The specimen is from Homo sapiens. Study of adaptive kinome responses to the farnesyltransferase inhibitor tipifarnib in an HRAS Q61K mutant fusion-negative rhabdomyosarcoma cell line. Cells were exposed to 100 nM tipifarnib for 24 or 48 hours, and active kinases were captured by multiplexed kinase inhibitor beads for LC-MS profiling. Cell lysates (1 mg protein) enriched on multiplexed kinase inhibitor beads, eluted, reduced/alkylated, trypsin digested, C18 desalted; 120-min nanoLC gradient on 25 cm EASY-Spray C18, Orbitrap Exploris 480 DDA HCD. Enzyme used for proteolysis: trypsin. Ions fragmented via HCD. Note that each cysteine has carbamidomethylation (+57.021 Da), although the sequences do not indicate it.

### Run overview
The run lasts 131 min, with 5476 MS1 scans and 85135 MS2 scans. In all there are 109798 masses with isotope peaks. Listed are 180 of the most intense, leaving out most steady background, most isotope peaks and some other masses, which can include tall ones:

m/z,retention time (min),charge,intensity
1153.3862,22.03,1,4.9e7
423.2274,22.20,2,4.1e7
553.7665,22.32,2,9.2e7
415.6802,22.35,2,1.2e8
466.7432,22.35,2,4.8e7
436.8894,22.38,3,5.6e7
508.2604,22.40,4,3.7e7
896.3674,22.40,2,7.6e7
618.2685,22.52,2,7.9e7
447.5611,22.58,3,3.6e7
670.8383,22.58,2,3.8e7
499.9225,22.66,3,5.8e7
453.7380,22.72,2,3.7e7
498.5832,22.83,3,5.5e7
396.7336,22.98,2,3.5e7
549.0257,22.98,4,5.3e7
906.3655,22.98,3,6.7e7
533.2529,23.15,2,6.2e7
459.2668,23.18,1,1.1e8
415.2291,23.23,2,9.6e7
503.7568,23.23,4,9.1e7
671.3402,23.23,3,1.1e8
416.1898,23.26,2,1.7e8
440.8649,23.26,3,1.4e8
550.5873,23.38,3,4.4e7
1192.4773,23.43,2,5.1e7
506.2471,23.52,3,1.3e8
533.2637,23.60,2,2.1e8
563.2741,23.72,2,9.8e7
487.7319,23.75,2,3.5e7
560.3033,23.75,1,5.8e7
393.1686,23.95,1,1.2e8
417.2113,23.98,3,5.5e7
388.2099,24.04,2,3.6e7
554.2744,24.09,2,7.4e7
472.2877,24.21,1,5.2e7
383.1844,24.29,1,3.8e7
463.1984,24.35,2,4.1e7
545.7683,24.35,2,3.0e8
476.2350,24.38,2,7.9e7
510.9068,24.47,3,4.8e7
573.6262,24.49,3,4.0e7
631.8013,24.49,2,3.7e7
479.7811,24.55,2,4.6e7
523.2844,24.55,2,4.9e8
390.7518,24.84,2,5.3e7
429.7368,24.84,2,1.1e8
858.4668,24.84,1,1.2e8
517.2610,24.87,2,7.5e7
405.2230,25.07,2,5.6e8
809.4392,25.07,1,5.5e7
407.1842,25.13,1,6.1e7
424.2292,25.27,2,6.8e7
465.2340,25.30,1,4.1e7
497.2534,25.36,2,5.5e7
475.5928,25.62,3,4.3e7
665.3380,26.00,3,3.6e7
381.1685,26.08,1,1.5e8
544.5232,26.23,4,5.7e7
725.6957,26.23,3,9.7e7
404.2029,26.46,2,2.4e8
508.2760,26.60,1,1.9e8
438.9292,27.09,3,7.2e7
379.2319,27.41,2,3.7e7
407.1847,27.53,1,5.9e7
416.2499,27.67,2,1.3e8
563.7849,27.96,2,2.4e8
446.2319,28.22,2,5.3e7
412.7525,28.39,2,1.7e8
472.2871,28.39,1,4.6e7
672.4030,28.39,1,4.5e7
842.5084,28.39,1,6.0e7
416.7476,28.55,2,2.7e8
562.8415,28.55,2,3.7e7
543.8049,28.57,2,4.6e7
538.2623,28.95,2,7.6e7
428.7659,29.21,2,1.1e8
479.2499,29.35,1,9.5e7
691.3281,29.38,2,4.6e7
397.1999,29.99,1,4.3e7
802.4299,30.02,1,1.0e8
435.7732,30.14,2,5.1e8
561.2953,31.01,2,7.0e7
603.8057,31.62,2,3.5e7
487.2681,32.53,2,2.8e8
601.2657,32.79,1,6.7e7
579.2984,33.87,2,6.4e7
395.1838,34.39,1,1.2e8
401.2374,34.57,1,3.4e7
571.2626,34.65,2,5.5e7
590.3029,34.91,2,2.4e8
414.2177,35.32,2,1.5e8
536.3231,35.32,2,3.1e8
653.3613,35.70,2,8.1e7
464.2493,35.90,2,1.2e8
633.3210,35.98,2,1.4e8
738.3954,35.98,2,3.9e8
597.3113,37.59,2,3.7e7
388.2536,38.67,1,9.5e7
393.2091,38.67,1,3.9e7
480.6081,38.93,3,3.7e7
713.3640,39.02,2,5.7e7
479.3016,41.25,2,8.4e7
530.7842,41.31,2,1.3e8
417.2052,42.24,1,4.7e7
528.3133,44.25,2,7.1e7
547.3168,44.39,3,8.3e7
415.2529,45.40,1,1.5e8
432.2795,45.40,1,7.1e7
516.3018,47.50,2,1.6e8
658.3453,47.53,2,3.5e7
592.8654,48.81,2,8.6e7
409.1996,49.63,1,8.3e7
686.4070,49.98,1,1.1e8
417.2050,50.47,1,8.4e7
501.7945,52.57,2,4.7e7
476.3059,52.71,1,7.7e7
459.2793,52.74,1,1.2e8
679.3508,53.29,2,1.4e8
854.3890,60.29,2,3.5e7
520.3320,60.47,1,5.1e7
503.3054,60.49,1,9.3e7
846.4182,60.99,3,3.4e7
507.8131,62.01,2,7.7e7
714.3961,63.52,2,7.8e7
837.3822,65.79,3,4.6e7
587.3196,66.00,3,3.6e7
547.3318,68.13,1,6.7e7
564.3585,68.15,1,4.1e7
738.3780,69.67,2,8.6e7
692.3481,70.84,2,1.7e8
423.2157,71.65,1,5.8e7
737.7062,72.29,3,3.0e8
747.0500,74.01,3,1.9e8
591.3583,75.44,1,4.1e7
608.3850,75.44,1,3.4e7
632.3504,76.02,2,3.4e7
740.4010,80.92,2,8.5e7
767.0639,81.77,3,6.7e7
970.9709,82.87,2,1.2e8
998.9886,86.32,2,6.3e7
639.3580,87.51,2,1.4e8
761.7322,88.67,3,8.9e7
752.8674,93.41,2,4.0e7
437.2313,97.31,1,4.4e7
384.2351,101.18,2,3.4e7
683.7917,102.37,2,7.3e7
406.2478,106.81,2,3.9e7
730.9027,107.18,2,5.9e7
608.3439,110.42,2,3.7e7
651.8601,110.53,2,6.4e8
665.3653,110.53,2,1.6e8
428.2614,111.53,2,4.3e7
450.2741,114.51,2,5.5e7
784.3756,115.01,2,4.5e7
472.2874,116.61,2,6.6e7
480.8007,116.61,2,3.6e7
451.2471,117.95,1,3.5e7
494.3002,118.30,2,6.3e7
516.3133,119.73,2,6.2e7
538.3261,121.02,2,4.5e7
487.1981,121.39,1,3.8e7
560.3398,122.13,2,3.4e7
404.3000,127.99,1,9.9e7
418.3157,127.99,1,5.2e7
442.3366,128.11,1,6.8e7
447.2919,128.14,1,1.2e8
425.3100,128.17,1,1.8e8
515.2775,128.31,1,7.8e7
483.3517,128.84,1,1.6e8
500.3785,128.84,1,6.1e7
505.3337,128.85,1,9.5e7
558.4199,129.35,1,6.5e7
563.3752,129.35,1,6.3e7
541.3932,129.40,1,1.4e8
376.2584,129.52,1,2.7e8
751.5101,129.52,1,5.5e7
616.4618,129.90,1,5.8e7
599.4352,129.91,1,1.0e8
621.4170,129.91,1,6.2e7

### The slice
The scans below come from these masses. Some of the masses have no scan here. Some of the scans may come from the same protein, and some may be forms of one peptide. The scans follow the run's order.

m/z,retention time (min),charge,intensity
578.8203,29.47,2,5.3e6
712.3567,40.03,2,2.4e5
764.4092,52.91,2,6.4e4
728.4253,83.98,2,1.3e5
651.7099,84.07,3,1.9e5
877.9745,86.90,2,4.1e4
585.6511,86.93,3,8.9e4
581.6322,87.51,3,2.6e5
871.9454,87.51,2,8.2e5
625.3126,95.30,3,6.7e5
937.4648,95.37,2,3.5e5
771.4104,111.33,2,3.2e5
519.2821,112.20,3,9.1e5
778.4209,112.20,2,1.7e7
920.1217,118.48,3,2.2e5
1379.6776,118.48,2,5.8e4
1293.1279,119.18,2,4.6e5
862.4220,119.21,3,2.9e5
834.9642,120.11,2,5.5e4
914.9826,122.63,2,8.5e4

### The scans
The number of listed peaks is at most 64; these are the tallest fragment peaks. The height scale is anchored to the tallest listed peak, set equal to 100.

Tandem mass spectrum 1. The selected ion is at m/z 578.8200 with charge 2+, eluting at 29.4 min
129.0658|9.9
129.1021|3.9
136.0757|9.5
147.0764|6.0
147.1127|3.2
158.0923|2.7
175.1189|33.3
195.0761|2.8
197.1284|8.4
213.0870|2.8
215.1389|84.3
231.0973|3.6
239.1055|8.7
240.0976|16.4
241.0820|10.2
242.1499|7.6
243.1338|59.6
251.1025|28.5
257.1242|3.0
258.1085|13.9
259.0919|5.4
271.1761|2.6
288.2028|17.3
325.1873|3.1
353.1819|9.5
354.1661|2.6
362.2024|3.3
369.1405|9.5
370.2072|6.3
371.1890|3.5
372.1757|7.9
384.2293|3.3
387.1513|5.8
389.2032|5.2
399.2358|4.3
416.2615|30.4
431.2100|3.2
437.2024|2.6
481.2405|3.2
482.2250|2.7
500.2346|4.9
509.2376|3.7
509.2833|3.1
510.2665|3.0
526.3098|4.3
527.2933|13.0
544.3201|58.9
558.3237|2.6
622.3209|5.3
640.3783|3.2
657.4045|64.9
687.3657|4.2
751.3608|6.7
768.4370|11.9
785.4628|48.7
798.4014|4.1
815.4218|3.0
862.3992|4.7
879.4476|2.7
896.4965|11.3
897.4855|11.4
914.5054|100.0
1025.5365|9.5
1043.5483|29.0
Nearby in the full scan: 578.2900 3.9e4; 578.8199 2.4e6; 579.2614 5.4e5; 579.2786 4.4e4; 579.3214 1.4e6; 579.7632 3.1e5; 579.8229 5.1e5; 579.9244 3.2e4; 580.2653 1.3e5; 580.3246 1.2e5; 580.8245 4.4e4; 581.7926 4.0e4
What it could be:
* LEEQLQQIR	confident, 99%
Source protein: Keratin, type I cytoskeletal 10 (KRT10, P13645) (or a close relative), a common contaminant
Annotated peaks:
| m/z | ion |
|---|---|
| 158.09 | y1-NH3 |
| 175.12 | y1 |
| 215.14 | a2 |
| 231.10 | internal EE-CO |
| 240.10 | internal EQ-H2O |
| 241.08 | internal EE-H2O |
| 242.15 | internal QL |
| 243.13 | b2 |
| 257.12 | internal QQ |
| 258.11 | internal EQ |
| 259.09 | internal EE |
| 271.18 | y2-NH3 |
| 288.20 | y2 |
| 354.17 | b3-H2O |
| 369.14 | internal EEQ-H2O |
| 370.21 | internal QLQ |
| 372.18 | b3 |
| 387.15 | internal EEQ |
| 399.24 | y3-NH3 |
| 416.26 | y3 |
| 482.23 | b4-H2O |
| 500.23 | b4 |
| 526.31 | y4-H2O |
| 527.29 | y4-NH3 |
| 544.32 | y4 |
| 640.38 | y5-NH3 |
| 657.40 | y5 |
| 768.44 | y6-NH3 |
| 785.46 | y6 |
| 896.50 | y7-H2O |
| 897.49 | y7-NH3 |
| 914.51 | y7 |
| 1025.54 | y8-H2O |
| 1043.55 | y8 |

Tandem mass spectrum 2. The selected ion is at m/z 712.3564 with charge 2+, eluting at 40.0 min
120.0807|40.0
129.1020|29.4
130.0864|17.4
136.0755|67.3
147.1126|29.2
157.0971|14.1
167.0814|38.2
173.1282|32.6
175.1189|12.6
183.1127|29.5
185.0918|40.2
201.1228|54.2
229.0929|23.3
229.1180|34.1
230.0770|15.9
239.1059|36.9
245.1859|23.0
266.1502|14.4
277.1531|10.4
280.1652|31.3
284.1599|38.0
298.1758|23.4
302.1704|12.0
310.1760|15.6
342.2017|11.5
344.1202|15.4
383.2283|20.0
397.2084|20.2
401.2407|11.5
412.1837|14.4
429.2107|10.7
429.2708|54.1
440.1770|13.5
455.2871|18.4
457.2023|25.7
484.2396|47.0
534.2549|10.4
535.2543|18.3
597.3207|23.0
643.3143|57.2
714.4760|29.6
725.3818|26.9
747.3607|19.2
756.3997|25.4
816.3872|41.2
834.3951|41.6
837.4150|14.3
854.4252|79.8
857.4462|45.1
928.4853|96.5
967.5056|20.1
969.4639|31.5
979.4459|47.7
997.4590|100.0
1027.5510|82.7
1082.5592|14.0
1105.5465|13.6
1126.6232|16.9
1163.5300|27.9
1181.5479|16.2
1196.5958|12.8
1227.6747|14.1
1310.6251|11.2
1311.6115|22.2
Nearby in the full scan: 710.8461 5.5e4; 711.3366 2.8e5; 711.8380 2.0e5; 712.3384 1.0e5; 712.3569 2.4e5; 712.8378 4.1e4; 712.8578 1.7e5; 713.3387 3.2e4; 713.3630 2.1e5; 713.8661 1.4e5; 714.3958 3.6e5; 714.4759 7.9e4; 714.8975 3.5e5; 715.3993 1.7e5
What it could be:
* IDNNIEQISSYK	confident, 99%
Source protein: Keratin, type I cytoskeletal 10 (KRT10, P13645) (or a close relative), a common contaminant
Annotated peaks:
| m/z | ion |
|---|---|
| 129.10 | y1-H2O |
| 130.09 | y1-NH3 |
| 136.08 | imm(Y) |
| 147.11 | y1 |
| 201.12 | a2 |
| 229.12 | b2 |
| 310.18 | y2 |
| 344.12 | internal DNN |
| 397.21 | y3 |
| 429.21 | a4 |
| 440.18 | b4-NH3 |
| 457.20 | b4 |
| 484.24 | y4 |
| 597.32 | y5 |
| 725.38 | y6 |
| 854.43 | y7 |
| 967.51 | y8 |
| 1310.63 | y11 |

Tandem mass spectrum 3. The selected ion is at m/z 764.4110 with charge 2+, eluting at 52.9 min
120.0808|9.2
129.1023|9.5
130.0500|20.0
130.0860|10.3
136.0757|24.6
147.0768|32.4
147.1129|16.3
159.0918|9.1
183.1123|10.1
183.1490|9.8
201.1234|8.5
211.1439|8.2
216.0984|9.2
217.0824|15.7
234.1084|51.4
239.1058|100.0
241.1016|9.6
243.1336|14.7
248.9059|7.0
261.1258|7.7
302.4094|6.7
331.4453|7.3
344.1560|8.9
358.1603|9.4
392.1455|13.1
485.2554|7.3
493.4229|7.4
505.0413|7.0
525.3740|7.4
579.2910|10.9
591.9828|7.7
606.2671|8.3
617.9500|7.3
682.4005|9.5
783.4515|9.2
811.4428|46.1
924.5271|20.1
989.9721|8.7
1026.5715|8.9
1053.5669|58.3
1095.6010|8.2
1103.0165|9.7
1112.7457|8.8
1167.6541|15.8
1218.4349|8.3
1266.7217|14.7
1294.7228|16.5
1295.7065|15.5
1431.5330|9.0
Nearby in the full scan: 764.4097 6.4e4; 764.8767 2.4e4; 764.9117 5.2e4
What it could be:
* RNVQALEIELQSQ	confident, 99%
Source protein: Keratin, type I cytoskeletal 10 (KRT10, P13645) (or a close relative), a common contaminant
Annotated peaks:
| m/z | ion |
|---|---|
| 130.05 | y1-NH3 |
| 147.08 | y1 |
| 216.10 | y2-H2O |
| 217.08 | y2-NH3 |
| 234.11 | y2 |
| 344.16 | y3-H2O |
| 682.40 | b6 |
| 783.45 | a7 |
| 811.44 | b7 |
| 924.53 | b8 |
| 1053.57 | b9 |
| 1266.72 | a11 |
| 1294.72 | b11 |

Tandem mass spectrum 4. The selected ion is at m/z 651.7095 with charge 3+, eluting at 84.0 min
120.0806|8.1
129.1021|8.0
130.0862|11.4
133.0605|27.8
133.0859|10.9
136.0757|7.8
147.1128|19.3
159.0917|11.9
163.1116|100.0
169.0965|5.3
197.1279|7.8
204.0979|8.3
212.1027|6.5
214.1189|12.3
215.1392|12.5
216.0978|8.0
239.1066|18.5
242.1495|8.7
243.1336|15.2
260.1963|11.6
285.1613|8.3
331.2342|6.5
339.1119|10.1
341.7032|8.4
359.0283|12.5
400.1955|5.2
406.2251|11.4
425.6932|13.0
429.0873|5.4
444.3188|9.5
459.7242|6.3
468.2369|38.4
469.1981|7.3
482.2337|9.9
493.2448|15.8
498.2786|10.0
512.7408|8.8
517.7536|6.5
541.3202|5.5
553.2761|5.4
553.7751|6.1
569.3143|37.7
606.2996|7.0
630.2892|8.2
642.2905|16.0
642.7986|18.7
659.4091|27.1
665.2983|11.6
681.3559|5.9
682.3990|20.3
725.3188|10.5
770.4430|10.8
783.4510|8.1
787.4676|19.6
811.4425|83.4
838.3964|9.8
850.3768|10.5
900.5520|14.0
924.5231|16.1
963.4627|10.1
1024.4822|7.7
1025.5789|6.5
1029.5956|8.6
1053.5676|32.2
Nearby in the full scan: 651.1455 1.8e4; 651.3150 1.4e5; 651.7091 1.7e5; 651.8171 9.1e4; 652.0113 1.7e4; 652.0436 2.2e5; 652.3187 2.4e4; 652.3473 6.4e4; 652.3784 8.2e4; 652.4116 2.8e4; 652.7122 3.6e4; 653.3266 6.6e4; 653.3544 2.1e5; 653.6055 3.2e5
Against scan 3, this peptide measures about 425.30 Da heavier. Shared peaks include scan 3's b6, b7, b8 and b9. Moved by the same mass: that scan's y2 to 659.41 (y6 here).
What it could be:
* RNVQALEIELQSQLALK	confident, 99%
Source protein: Keratin, type I cytoskeletal 10 (KRT10, P13645) (or a close relative), a common contaminant
Annotated peaks:
| m/z | ion |
|---|---|
| 129.10 | y1-H2O |
| 130.09 | y1-NH3 |
| 147.11 | y1 |
| 214.12 | internal NV |
| 215.14 | internal LE-CO |
| 216.10 | internal QS |
| 242.15 | internal LQ |
| 243.13 | internal LE |
| 260.20 | y2 |
| 285.16 | b5++ |
| 331.23 | y3 |
| 341.70 | b6++ |
| 406.23 | b7++ |
| 444.32 | y4 |
| 498.28 | b4 |
| 541.32 | a5 |
| 569.31 | b5 |
| 659.41 | y6 |
| 682.40 | b6 |
| 770.44 | y7-NH3 |
| 783.45 | y14-H2O++ |
| 787.47 | y7 |
| 811.44 | b7 |
| 900.55 | y8 |
| 924.52 | b8 |
| 1025.58 | a9 |
| 1029.60 | y9 |
| 1053.57 | b9 |

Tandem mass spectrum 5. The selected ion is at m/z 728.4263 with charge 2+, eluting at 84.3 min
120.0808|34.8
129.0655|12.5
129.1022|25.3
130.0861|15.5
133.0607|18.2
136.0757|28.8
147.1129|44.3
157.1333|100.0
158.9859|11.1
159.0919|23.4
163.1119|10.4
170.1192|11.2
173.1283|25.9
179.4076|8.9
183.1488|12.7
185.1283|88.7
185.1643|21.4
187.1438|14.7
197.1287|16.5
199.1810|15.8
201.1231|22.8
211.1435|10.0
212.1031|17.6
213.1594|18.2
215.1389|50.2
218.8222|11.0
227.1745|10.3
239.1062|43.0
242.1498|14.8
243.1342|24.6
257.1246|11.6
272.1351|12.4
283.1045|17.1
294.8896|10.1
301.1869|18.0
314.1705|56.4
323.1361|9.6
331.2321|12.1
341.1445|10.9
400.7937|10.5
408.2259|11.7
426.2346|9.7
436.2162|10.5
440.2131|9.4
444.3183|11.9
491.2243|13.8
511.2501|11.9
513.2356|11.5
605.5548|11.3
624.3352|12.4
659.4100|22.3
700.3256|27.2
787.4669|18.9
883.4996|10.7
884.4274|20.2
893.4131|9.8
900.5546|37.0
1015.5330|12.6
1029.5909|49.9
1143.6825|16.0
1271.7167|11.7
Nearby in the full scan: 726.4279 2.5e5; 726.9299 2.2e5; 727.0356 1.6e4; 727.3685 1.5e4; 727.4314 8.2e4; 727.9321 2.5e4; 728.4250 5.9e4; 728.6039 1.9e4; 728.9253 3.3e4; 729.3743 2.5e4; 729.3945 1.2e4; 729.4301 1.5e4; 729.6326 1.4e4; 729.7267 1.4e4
Against scan 4, the neutral mass is about 497.27 Da lighter. Recurring here: that scan's y1, y3, y4, y6, y7, y8 and y9. Shifted by that mass: that scan's b6 to 185.13 (b2 here), b7 to 314.17 (b3 here).
What it could be:
* ALEIELQSQLALK	confident, 99%
Source protein: Keratin, type I cytoskeletal 10 (KRT10, P13645) (or a close relative), a common contaminant
Annotated peaks:
| m/z | ion |
|---|---|
| 129.10 | y1-H2O |
| 130.09 | y1-NH3 |
| 147.11 | y1 |
| 157.13 | a2 |
| 185.13 | b2 |
| 314.17 | b3 |
| 331.23 | y3 |
| 444.32 | y4 |
| 659.41 | y6 |
| 787.47 | y7 |
| 900.55 | y8 |
| 1029.59 | y9 |
| 1271.72 | y11 |

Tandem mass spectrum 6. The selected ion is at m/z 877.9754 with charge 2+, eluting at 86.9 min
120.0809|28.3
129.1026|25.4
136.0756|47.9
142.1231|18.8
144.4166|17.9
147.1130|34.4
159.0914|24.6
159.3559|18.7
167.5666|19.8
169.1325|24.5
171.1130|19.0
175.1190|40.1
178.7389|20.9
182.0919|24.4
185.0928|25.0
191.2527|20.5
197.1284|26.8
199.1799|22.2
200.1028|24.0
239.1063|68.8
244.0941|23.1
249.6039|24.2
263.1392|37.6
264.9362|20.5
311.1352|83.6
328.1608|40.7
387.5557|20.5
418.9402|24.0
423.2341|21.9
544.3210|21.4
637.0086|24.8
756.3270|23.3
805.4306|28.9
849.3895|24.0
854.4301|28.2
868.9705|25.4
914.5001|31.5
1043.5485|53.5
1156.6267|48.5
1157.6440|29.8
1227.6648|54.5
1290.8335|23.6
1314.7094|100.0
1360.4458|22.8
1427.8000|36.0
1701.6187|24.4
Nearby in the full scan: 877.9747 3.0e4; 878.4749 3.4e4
Against scan 1, this peptide measures about 598.31 Da heavier. The peaks in common include that scan's y1, y4, y7 and y8.
What it could be:
* QAQISALEEQLQQIR	confident, 99%
Source protein: Keratin, type I cytoskeletal 10 (KRT10, P13645) (or a close relative), a common contaminant
Annotated peaks:
| m/z | ion |
|---|---|
| 175.12 | y1 |
| 182.09 | b2-H2O |
| 200.10 | b2 |
| 311.14 | b3-NH3 |
| 328.16 | b3 |
| 423.23 | b4-H2O |
| 544.32 | y4 |
| 805.43 | y14-NH3++ |
| 868.97 | precursor-H2O++ |
| 914.50 | y7 |
| 1043.55 | y8 |
| 1156.63 | y9 |
| 1227.66 | y10 |
| 1314.71 | y11 |
| 1427.80 | y12 |

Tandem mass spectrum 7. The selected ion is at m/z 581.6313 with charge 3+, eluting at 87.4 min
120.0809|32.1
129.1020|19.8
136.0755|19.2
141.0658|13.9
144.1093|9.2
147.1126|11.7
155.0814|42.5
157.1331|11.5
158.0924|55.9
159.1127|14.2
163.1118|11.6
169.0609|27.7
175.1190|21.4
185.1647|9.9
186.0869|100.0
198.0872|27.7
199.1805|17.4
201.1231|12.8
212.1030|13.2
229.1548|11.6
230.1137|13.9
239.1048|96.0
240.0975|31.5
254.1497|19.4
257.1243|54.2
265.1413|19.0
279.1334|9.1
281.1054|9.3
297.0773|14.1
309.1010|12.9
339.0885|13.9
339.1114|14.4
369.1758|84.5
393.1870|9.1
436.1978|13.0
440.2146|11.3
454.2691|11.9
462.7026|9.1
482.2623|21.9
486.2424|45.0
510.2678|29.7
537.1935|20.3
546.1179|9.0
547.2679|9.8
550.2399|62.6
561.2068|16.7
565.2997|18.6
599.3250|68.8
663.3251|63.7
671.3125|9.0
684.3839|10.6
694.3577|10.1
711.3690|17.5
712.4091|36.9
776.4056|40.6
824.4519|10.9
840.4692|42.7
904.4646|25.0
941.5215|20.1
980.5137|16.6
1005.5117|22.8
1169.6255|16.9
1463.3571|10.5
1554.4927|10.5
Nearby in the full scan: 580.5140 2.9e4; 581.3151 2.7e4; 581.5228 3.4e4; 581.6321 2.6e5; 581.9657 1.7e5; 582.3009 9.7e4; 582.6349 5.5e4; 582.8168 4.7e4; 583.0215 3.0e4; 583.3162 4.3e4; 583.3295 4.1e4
What it could be:
* NAAPGVDLTQLLNNM[+15.9949]R	confident, 99%
Source protein: Keratin, type I cytoskeletal 10 (KRT10, P13645) (or a close relative), a common contaminant
Annotated peaks:
| m/z | ion |
|---|---|
| 158.09 | a2 |
| 169.06 | b2-NH3 |
| 175.12 | y1 |
| 186.09 | b2 |
| 240.10 | b3-NH3 |
| 254.15 | internal PGV |
| 257.12 | b3 |
| 369.18 | internal PGVD |
| 393.19 | b5-H2O |
| 436.20 | y3 |
| 482.26 | internal PGVDL |
| 486.24 | y4-CH4SO |
| 510.27 | b6 |
| 550.24 | y4 |
| 599.33 | y5-CH4SO |
| 663.33 | y5 |
| 712.41 | y6-CH4SO |
| 776.41 | y6 |
| 840.47 | y7-CH4SO |
| 904.46 | y7 |
| 941.52 | y8-CH4SO |
| 1005.51 | y8 |
| 1169.63 | y10-CH4SO |

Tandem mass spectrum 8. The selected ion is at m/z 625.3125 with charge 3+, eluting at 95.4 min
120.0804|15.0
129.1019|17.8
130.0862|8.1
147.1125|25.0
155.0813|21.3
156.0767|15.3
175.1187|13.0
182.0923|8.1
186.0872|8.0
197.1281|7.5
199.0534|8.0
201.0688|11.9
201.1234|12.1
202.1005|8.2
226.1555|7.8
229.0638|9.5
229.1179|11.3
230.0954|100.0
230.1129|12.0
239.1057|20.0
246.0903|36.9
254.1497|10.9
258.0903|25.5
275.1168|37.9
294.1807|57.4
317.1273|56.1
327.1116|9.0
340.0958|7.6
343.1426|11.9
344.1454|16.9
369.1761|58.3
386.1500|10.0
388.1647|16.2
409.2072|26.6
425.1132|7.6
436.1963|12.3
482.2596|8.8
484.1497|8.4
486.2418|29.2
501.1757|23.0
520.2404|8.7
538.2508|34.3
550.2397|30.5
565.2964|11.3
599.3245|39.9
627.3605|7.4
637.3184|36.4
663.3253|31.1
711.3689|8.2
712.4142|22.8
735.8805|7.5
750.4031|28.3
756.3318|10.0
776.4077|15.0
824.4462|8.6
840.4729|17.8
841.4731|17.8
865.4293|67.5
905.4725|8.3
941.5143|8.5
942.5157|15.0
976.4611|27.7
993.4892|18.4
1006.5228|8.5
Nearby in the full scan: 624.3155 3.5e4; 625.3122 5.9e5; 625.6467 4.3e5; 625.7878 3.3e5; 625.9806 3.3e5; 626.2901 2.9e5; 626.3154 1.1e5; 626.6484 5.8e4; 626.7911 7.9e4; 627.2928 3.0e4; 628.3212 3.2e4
Relative to scan 7, the neutral mass is about 131.04 Da heavier. Recurring here: scan 7's y1, y3, y4, y5 and y6. Moved by the same mass: scan 7's b2 to 317.13 (b3 here), b3 to 388.16 (b4 here).
What it could be:
* MNAAPGVDLTQLLNNM[+15.9949]R	confident, 99%
Source protein: Keratin, type I cytoskeletal 10 (KRT10, P13645) (or a close relative), a common contaminant
Annotated peaks:
| m/z | ion |
|---|---|
| 175.12 | y1 |
| 229.06 | b2-NH3 |
| 246.09 | b2 |
| 317.13 | b3 |
| 388.16 | b4 |
| 436.20 | y3 |
| 486.24 | y4-CH4SO |
| 550.24 | y4 |
| 599.32 | y5-CH4SO |
| 663.33 | y5 |
| 756.33 | b8 |
| 776.41 | y6 |
| 840.47 | y7-CH4SO |
| 841.47 | y7-CH4SO isotope |
| 941.51 | y8-CH4SO |

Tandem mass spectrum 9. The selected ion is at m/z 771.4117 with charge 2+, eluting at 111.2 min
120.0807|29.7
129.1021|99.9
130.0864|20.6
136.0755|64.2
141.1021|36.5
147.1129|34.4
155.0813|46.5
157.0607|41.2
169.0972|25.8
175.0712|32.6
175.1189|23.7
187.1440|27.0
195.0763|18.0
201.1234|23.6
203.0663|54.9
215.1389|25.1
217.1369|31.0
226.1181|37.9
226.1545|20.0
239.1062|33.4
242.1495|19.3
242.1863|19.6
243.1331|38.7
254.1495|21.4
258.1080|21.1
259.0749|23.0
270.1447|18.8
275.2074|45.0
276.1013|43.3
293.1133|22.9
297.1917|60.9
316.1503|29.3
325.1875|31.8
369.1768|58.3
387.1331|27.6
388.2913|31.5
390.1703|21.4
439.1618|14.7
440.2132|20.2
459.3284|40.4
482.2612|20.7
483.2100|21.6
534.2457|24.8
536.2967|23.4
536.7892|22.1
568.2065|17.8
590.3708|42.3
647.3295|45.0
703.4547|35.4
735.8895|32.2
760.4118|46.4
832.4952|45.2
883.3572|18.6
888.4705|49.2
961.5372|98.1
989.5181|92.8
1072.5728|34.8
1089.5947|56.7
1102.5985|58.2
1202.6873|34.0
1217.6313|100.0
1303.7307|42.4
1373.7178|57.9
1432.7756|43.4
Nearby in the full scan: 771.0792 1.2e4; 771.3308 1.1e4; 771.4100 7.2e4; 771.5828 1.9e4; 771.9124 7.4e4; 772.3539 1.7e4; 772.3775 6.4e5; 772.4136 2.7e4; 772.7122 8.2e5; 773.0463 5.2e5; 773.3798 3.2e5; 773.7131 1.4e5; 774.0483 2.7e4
What it could be:
* APGVDLTQLLNNMR	confident, 99%
Source protein: Keratin, type I cytoskeletal 10 (KRT10, P13645) (or a close relative), a common contaminant
Annotated peaks:
| m/z | ion |
|---|---|
| 141.10 | a2 |
| 169.10 | b2 |
| 175.12 | y1 |
| 226.12 | b3 |
| 254.15 | internal PGV |
| 297.19 | a4 |
| 325.19 | b4 |
| 369.18 | internal PGVD |
| 440.21 | b5 |
| 482.26 | internal PGVDL |
| 534.25 | y4 |
| 647.33 | y5 |
| 735.89 | y13++ |
| 760.41 | y6 |
| 888.47 | y7 |
| 989.52 | y8 |
| 1102.60 | y9 |
| 1217.63 | y10 |
| 1373.72 | y12 |

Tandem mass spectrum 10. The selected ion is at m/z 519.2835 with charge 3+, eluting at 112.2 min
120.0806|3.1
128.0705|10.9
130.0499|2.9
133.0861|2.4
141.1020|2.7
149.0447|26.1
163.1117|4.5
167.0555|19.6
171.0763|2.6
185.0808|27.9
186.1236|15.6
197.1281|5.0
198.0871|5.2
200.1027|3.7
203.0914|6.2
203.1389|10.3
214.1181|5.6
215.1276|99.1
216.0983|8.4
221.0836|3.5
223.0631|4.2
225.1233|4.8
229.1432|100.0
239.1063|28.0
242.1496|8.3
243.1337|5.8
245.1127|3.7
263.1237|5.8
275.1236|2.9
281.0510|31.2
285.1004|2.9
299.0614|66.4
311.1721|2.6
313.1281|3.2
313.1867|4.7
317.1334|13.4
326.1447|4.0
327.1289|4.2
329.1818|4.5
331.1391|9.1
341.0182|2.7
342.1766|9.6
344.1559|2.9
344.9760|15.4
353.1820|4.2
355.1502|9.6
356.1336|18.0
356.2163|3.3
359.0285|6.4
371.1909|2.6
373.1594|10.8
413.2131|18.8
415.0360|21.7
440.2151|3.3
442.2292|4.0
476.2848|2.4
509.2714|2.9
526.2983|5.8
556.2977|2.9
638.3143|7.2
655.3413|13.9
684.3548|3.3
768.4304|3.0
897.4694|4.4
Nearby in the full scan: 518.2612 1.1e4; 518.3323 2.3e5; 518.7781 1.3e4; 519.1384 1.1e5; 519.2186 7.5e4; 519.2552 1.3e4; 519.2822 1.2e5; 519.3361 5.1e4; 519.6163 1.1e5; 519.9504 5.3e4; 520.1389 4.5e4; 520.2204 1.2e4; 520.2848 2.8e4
What it could be:
* NVQALEIELQSQLA	fairly confident, 90%
Source protein: Keratin, type I cytoskeletal 10 (KRT10, P13645) (or a close relative), a common contaminant
Annotated peaks:
| m/z | ion |
|---|---|
| 186.12 | a2 |
| 203.14 | y2 |
| 214.12 | b2 |
| 313.19 | y3-H2O |
| 342.18 | b3 |
| 413.21 | b4 |
| 509.27 | b5-NH3 |
| 526.30 | b5 |
| 638.31 | b6-NH3 |
| 655.34 | b6 |
| 768.43 | b7 |
| 897.47 | b8 |

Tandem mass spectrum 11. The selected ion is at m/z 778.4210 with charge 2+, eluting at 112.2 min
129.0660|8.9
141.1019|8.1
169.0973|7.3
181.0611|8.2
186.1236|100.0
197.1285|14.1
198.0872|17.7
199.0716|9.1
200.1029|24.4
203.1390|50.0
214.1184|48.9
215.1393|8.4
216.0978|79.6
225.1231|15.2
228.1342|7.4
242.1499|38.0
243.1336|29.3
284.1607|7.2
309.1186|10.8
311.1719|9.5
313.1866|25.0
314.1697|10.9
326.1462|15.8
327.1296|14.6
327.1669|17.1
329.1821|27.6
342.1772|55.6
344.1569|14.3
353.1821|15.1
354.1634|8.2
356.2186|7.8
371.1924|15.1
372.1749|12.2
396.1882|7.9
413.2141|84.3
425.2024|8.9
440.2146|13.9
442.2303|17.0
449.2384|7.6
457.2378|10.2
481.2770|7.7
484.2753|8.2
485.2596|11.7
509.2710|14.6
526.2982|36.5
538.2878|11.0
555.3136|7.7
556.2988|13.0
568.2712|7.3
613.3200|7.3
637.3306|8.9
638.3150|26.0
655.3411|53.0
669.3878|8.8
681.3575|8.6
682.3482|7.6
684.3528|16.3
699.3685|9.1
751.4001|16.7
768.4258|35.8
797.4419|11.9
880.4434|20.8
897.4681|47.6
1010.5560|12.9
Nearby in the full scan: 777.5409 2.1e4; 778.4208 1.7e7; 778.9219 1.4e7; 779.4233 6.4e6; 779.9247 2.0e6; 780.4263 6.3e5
Same neutral mass as scan 10, at another charge and at about the same time. Shared peaks include that scan's b2, b3, b4, b5, b6, b7, b8 and y2.
What it could be:
* NVQALEIELQSQLA	confident, 99%
Source protein: Keratin, type I cytoskeletal 10 (KRT10, P13645) (or a close relative), a common contaminant
Annotated peaks:
| m/z | ion |
|---|---|
| 186.12 | a2 |
| 198.09 | internal QS-H2O |
| 200.10 | internal QA |
| 203.14 | y2 |
| 214.12 | b2 |
| 215.14 | internal LE-CO |
| 216.10 | internal QS |
| 225.12 | internal LE-H2O |
| 228.13 | internal VQ |
| 242.15 | internal LQ |
| 243.13 | internal LE |
| 311.17 | internal LQS-H2O |
| 313.19 | y3-H2O |
| 314.17 | y3-NH3 |
| 326.15 | internal QSQ-H2O |
| 329.18 | internal LQS |
| 342.18 | b3 |
| 344.16 | internal QSQ |
| 353.18 | internal ELQ-H2O |
| 354.16 | internal EIE-H2O |
| 356.22 | internal LEI |
| 371.19 | internal ELQ |
| 372.17 | internal EIE |
| 396.19 | b4-NH3 |
| 413.21 | b4 |
| 442.23 | internal QALE |
| 457.24 | internal LQSQ |
| 484.28 | internal IELQ |
| 485.26 | internal LEIE |
| 509.27 | b5-NH3 |
| 526.30 | b5 |
| 637.33 | b6-H2O |
| 638.32 | b6-NH3 |
| 655.34 | b6 |
| 751.40 | b7-NH3 |
| 768.43 | b7 |
| 880.44 | b8-NH3 |
| 897.47 | b8 |
| 1010.56 | b9 |

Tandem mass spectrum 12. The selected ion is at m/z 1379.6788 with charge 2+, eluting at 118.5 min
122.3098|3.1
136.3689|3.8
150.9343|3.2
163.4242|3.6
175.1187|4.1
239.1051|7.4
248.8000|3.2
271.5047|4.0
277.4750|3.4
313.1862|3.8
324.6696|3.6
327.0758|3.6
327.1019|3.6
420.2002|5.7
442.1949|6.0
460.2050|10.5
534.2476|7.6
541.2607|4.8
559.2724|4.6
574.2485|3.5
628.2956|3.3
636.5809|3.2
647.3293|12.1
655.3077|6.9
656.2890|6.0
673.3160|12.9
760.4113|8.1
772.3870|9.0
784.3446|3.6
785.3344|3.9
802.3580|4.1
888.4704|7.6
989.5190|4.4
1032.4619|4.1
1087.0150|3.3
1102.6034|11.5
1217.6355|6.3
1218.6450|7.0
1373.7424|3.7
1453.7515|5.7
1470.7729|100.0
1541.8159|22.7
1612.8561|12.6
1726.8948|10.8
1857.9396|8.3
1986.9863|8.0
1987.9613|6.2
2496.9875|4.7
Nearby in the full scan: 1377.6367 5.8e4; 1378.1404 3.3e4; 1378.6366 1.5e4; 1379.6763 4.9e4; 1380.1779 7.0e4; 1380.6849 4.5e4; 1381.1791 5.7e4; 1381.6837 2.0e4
Relative to scan 9, the neutral mass is about 1216.53 Da heavier. Shared peaks include that scan's y4, y5, y6, y7, y8, y9, y10 and y12.
What it could be:
* VSTGDVNVEMNAAPGVDLTQLLNNMR	confident, 99%
Source protein: Keratin, type I cytoskeletal 10 (KRT10, P13645) (or a close relative), a common contaminant
Annotated peaks:
| m/z | ion |
|---|---|
| 175.12 | y1 |
| 313.19 | internal VNV |
| 420.20 | y3 |
| 442.19 | b5-H2O |
| 460.21 | b5 |
| 534.25 | y4 |
| 541.26 | b6-H2O |
| 559.27 | b6 |
| 647.33 | y5 |
| 655.31 | b7-H2O |
| 656.29 | b7-NH3 |
| 673.32 | b7 |
| 760.41 | y6 |
| 772.39 | b8 |
| 888.47 | y7 |
| 989.52 | y8 |
| 1032.46 | b10 |
| 1102.60 | y9 |
| 1217.64 | y10 |
| 1218.65 | y10 isotope |
| 1373.74 | y12 |
| 1453.75 | y13-NH3 |
| 1470.77 | y13 |
| 1541.82 | y14 |
| 1612.86 | y15 |
| 1726.89 | y16 |
| 1857.94 | y17 |
| 1986.99 | y18 |

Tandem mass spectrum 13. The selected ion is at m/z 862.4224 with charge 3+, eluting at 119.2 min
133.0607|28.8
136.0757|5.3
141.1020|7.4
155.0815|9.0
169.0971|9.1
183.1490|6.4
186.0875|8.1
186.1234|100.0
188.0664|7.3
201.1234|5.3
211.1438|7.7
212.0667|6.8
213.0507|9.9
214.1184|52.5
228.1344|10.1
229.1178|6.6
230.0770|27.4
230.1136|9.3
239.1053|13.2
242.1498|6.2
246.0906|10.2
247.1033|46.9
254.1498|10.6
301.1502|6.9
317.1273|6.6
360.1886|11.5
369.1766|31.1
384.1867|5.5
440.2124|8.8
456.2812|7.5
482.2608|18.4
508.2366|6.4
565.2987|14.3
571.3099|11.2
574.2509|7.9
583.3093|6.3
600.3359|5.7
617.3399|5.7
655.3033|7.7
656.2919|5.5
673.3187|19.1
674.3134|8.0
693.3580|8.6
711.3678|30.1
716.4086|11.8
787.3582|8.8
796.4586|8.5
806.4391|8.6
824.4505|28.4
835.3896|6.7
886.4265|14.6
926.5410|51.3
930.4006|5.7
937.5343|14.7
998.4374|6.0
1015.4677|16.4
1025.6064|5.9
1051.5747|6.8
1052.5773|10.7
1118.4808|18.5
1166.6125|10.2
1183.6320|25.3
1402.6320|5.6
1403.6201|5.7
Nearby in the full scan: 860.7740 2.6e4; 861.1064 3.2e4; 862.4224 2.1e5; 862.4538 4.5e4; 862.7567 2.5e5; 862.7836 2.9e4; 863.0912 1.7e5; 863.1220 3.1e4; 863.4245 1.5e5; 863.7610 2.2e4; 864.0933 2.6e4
What it could be:
* NVSTGDVNVEMNAAPGVDLTQLLNN	fairly confident, 90%
Source protein: Keratin, type I cytoskeletal 10 (KRT10, P13645) (or a close relative), a common contaminant
Annotated peaks:
| m/z | ion |
|---|---|
| 133.06 | y1 |
| 141.10 | internal AP-CO |
| 155.08 | internal PG |
| 169.10 | internal AP |
| 186.09 | internal NA |
| 186.12 | a2 |
| 201.12 | internal VE-CO |
| 214.12 | b2 |
| 228.13 | internal LN |
| 229.12 | internal VE |
| 230.08 | y2-NH3 |
| 230.11 | internal TQ |
| 242.15 | internal QL |
| 246.09 | internal MN |
| 247.10 | y2 |
| 254.15 | internal PGV |
| 301.15 | b3 |
| 317.13 | internal MNA |
| 360.19 | y3 |
| 369.18 | internal PGVD |
| 384.19 | b4-H2O |
| 456.28 | internal LTQL |
| 482.26 | internal PGVDL |
| 574.25 | b6 |
| 583.31 | internal PGVDLT |
| 655.30 | b7-H2O |
| 656.29 | b7-NH3 |
| 673.32 | b7 |
| 787.36 | b8 |
| 886.43 | b9 |
| 998.44 | b10-NH3 |
| 1015.47 | b10 |
| 1166.61 | y11-NH3 |
| 1183.63 | y11 |
| 1402.63 | b14 |

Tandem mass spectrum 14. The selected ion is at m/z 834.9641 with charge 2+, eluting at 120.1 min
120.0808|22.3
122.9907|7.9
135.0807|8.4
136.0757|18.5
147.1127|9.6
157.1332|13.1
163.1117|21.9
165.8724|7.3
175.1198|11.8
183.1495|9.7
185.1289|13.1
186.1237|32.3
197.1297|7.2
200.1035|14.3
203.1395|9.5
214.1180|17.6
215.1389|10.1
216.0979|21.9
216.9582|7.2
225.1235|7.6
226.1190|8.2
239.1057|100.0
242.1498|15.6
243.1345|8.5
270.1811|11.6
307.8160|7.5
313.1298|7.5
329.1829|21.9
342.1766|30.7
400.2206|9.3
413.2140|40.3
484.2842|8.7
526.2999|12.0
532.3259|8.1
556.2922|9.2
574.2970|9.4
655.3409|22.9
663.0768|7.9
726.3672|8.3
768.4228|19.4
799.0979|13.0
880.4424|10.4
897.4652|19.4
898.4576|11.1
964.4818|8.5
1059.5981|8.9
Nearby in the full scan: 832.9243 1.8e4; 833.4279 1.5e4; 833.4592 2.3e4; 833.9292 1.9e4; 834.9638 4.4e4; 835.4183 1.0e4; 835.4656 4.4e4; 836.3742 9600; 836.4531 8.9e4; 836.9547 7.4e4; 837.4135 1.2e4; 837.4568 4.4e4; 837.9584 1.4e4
Compared with scan 10, this peptide measures about 113.08 Da heavier. The peaks in common include scan 10's b2, b3, b4, b5, b6, b7 and b8.
What it could be:
* NVQALEIELQSQLAL	confident, 99%
Source protein: Keratin, type I cytoskeletal 10 (KRT10, P13645) (or a close relative), a common contaminant
Annotated peaks:
| m/z | ion |
|---|---|
| 185.13 | y2-H2O |
| 186.12 | a2 |
| 203.14 | y2 |
| 214.12 | b2 |
| 329.18 | internal LQS |
| 342.18 | b3 |
| 400.22 | internal SQLA |
| 413.21 | b4 |
| 526.30 | b5 |
| 655.34 | b6 |
| 768.42 | b7 |
| 880.44 | b8-NH3 |
| 897.47 | b8 |

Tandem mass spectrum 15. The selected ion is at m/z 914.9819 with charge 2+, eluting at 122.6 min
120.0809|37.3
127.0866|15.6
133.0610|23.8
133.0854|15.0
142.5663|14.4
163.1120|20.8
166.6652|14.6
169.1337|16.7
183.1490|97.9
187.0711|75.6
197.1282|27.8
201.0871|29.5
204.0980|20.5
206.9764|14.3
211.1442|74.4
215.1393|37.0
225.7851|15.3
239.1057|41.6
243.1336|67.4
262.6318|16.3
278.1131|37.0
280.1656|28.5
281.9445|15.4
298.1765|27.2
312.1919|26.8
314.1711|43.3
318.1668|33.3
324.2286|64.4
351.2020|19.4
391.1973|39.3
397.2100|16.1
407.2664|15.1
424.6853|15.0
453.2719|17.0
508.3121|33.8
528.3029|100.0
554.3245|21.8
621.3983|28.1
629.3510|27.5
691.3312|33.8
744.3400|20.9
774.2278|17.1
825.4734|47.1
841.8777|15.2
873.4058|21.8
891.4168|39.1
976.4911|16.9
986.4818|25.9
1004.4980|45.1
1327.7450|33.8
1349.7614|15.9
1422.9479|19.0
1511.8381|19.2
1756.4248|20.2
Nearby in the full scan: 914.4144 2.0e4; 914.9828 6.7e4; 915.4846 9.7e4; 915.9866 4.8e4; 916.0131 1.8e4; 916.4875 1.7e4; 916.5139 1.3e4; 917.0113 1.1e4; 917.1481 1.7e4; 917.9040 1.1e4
What it could be:
* AELATEEFLPVTPILEG	confident, 99%
Source protein: 26S proteasome non-ATPase regulatory subunit 2 (PSMD2, Q13200)
Annotated peaks:
| m/z | ion |
|---|---|
| 120.08 | imm(F) |
| 187.07 | y2-H2O |
| 201.09 | b2 |
| 280.17 | internal PVT-H2O |
| 298.18 | internal PVT |
| 312.19 | internal TPI |
| 314.17 | b3 |
| 318.17 | y3 |
| 324.23 | internal PIL |
| 453.27 | internal PILE |
| 508.31 | internal PVTPI |
| 528.30 | y5 |
| 621.40 | internal PVTPIL |
| 629.35 | y6 |
| 744.34 | b7 |
| 825.47 | y8 |
| 873.41 | b8-H2O |
| 891.42 | b8 |
| 986.48 | b9-H2O |
| 1004.50 | b9 |

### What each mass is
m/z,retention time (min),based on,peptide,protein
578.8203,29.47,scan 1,LEEQLQQIR,"KRT10 (or a close relative), a contaminant"
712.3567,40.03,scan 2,IDNNIEQISSYK,"KRT10 (or a close relative), a contaminant"
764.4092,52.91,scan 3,RNVQALEIELQSQ,"KRT10 (or a close relative), a contaminant"
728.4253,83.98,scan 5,ALEIELQSQLALK,"KRT10 (or a close relative), a contaminant"
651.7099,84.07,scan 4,RNVQALEIELQSQLALK,"KRT10 (or a close relative), a contaminant"
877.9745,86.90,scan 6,QAQISALEEQLQQIR,"KRT10 (or a close relative), a contaminant"
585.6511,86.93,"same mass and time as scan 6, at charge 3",QAQISALEEQLQQIR,"KRT10 (or a close relative), a contaminant"
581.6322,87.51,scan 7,NAAPGVDLTQLLNNM[+15.9949]R,"KRT10 (or a close relative), a contaminant"
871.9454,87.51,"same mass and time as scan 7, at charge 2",NAAPGVDLTQLLNNM[+15.9949]R,"KRT10 (or a close relative), a contaminant"
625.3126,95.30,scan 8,MNAAPGVDLTQLLNNM[+15.9949]R,"KRT10 (or a close relative), a contaminant"
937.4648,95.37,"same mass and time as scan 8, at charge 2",MNAAPGVDLTQLLNNM[+15.9949]R,"KRT10 (or a close relative), a contaminant"
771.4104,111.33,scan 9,APGVDLTQLLNNMR,"KRT10 (or a close relative), a contaminant"
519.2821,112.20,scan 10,NVQALEIELQSQLA,"KRT10 (or a close relative), a contaminant"
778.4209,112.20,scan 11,NVQALEIELQSQLA,"KRT10 (or a close relative), a contaminant"
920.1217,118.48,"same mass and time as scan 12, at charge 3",VSTGDVNVEMNAAPGVDLTQLLNNMR,"KRT10 (or a close relative), a contaminant"
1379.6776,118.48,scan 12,VSTGDVNVEMNAAPGVDLTQLLNNMR,"KRT10 (or a close relative), a contaminant"
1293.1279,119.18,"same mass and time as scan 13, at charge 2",NVSTGDVNVEMNAAPGVDLTQLLNN,"KRT10 (or a close relative), a contaminant"
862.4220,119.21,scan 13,NVSTGDVNVEMNAAPGVDLTQLLNN,"KRT10 (or a close relative), a contaminant"
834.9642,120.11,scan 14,NVQALEIELQSQLAL,"KRT10 (or a close relative), a contaminant"
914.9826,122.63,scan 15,AELATEEFLPVTPILEG,PSMD2

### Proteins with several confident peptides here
- Scans 1, 2, 3, 4, 5, 6, 7, 8, 9, 10, 11, 12, 13 and 14: 13 peptides of Keratin, type I cytoskeletal 10 (KRT10, P13645), a common contaminant. These scans cover residues 296-322, 351-362, 370-386 and 408-422 of its 584 residues.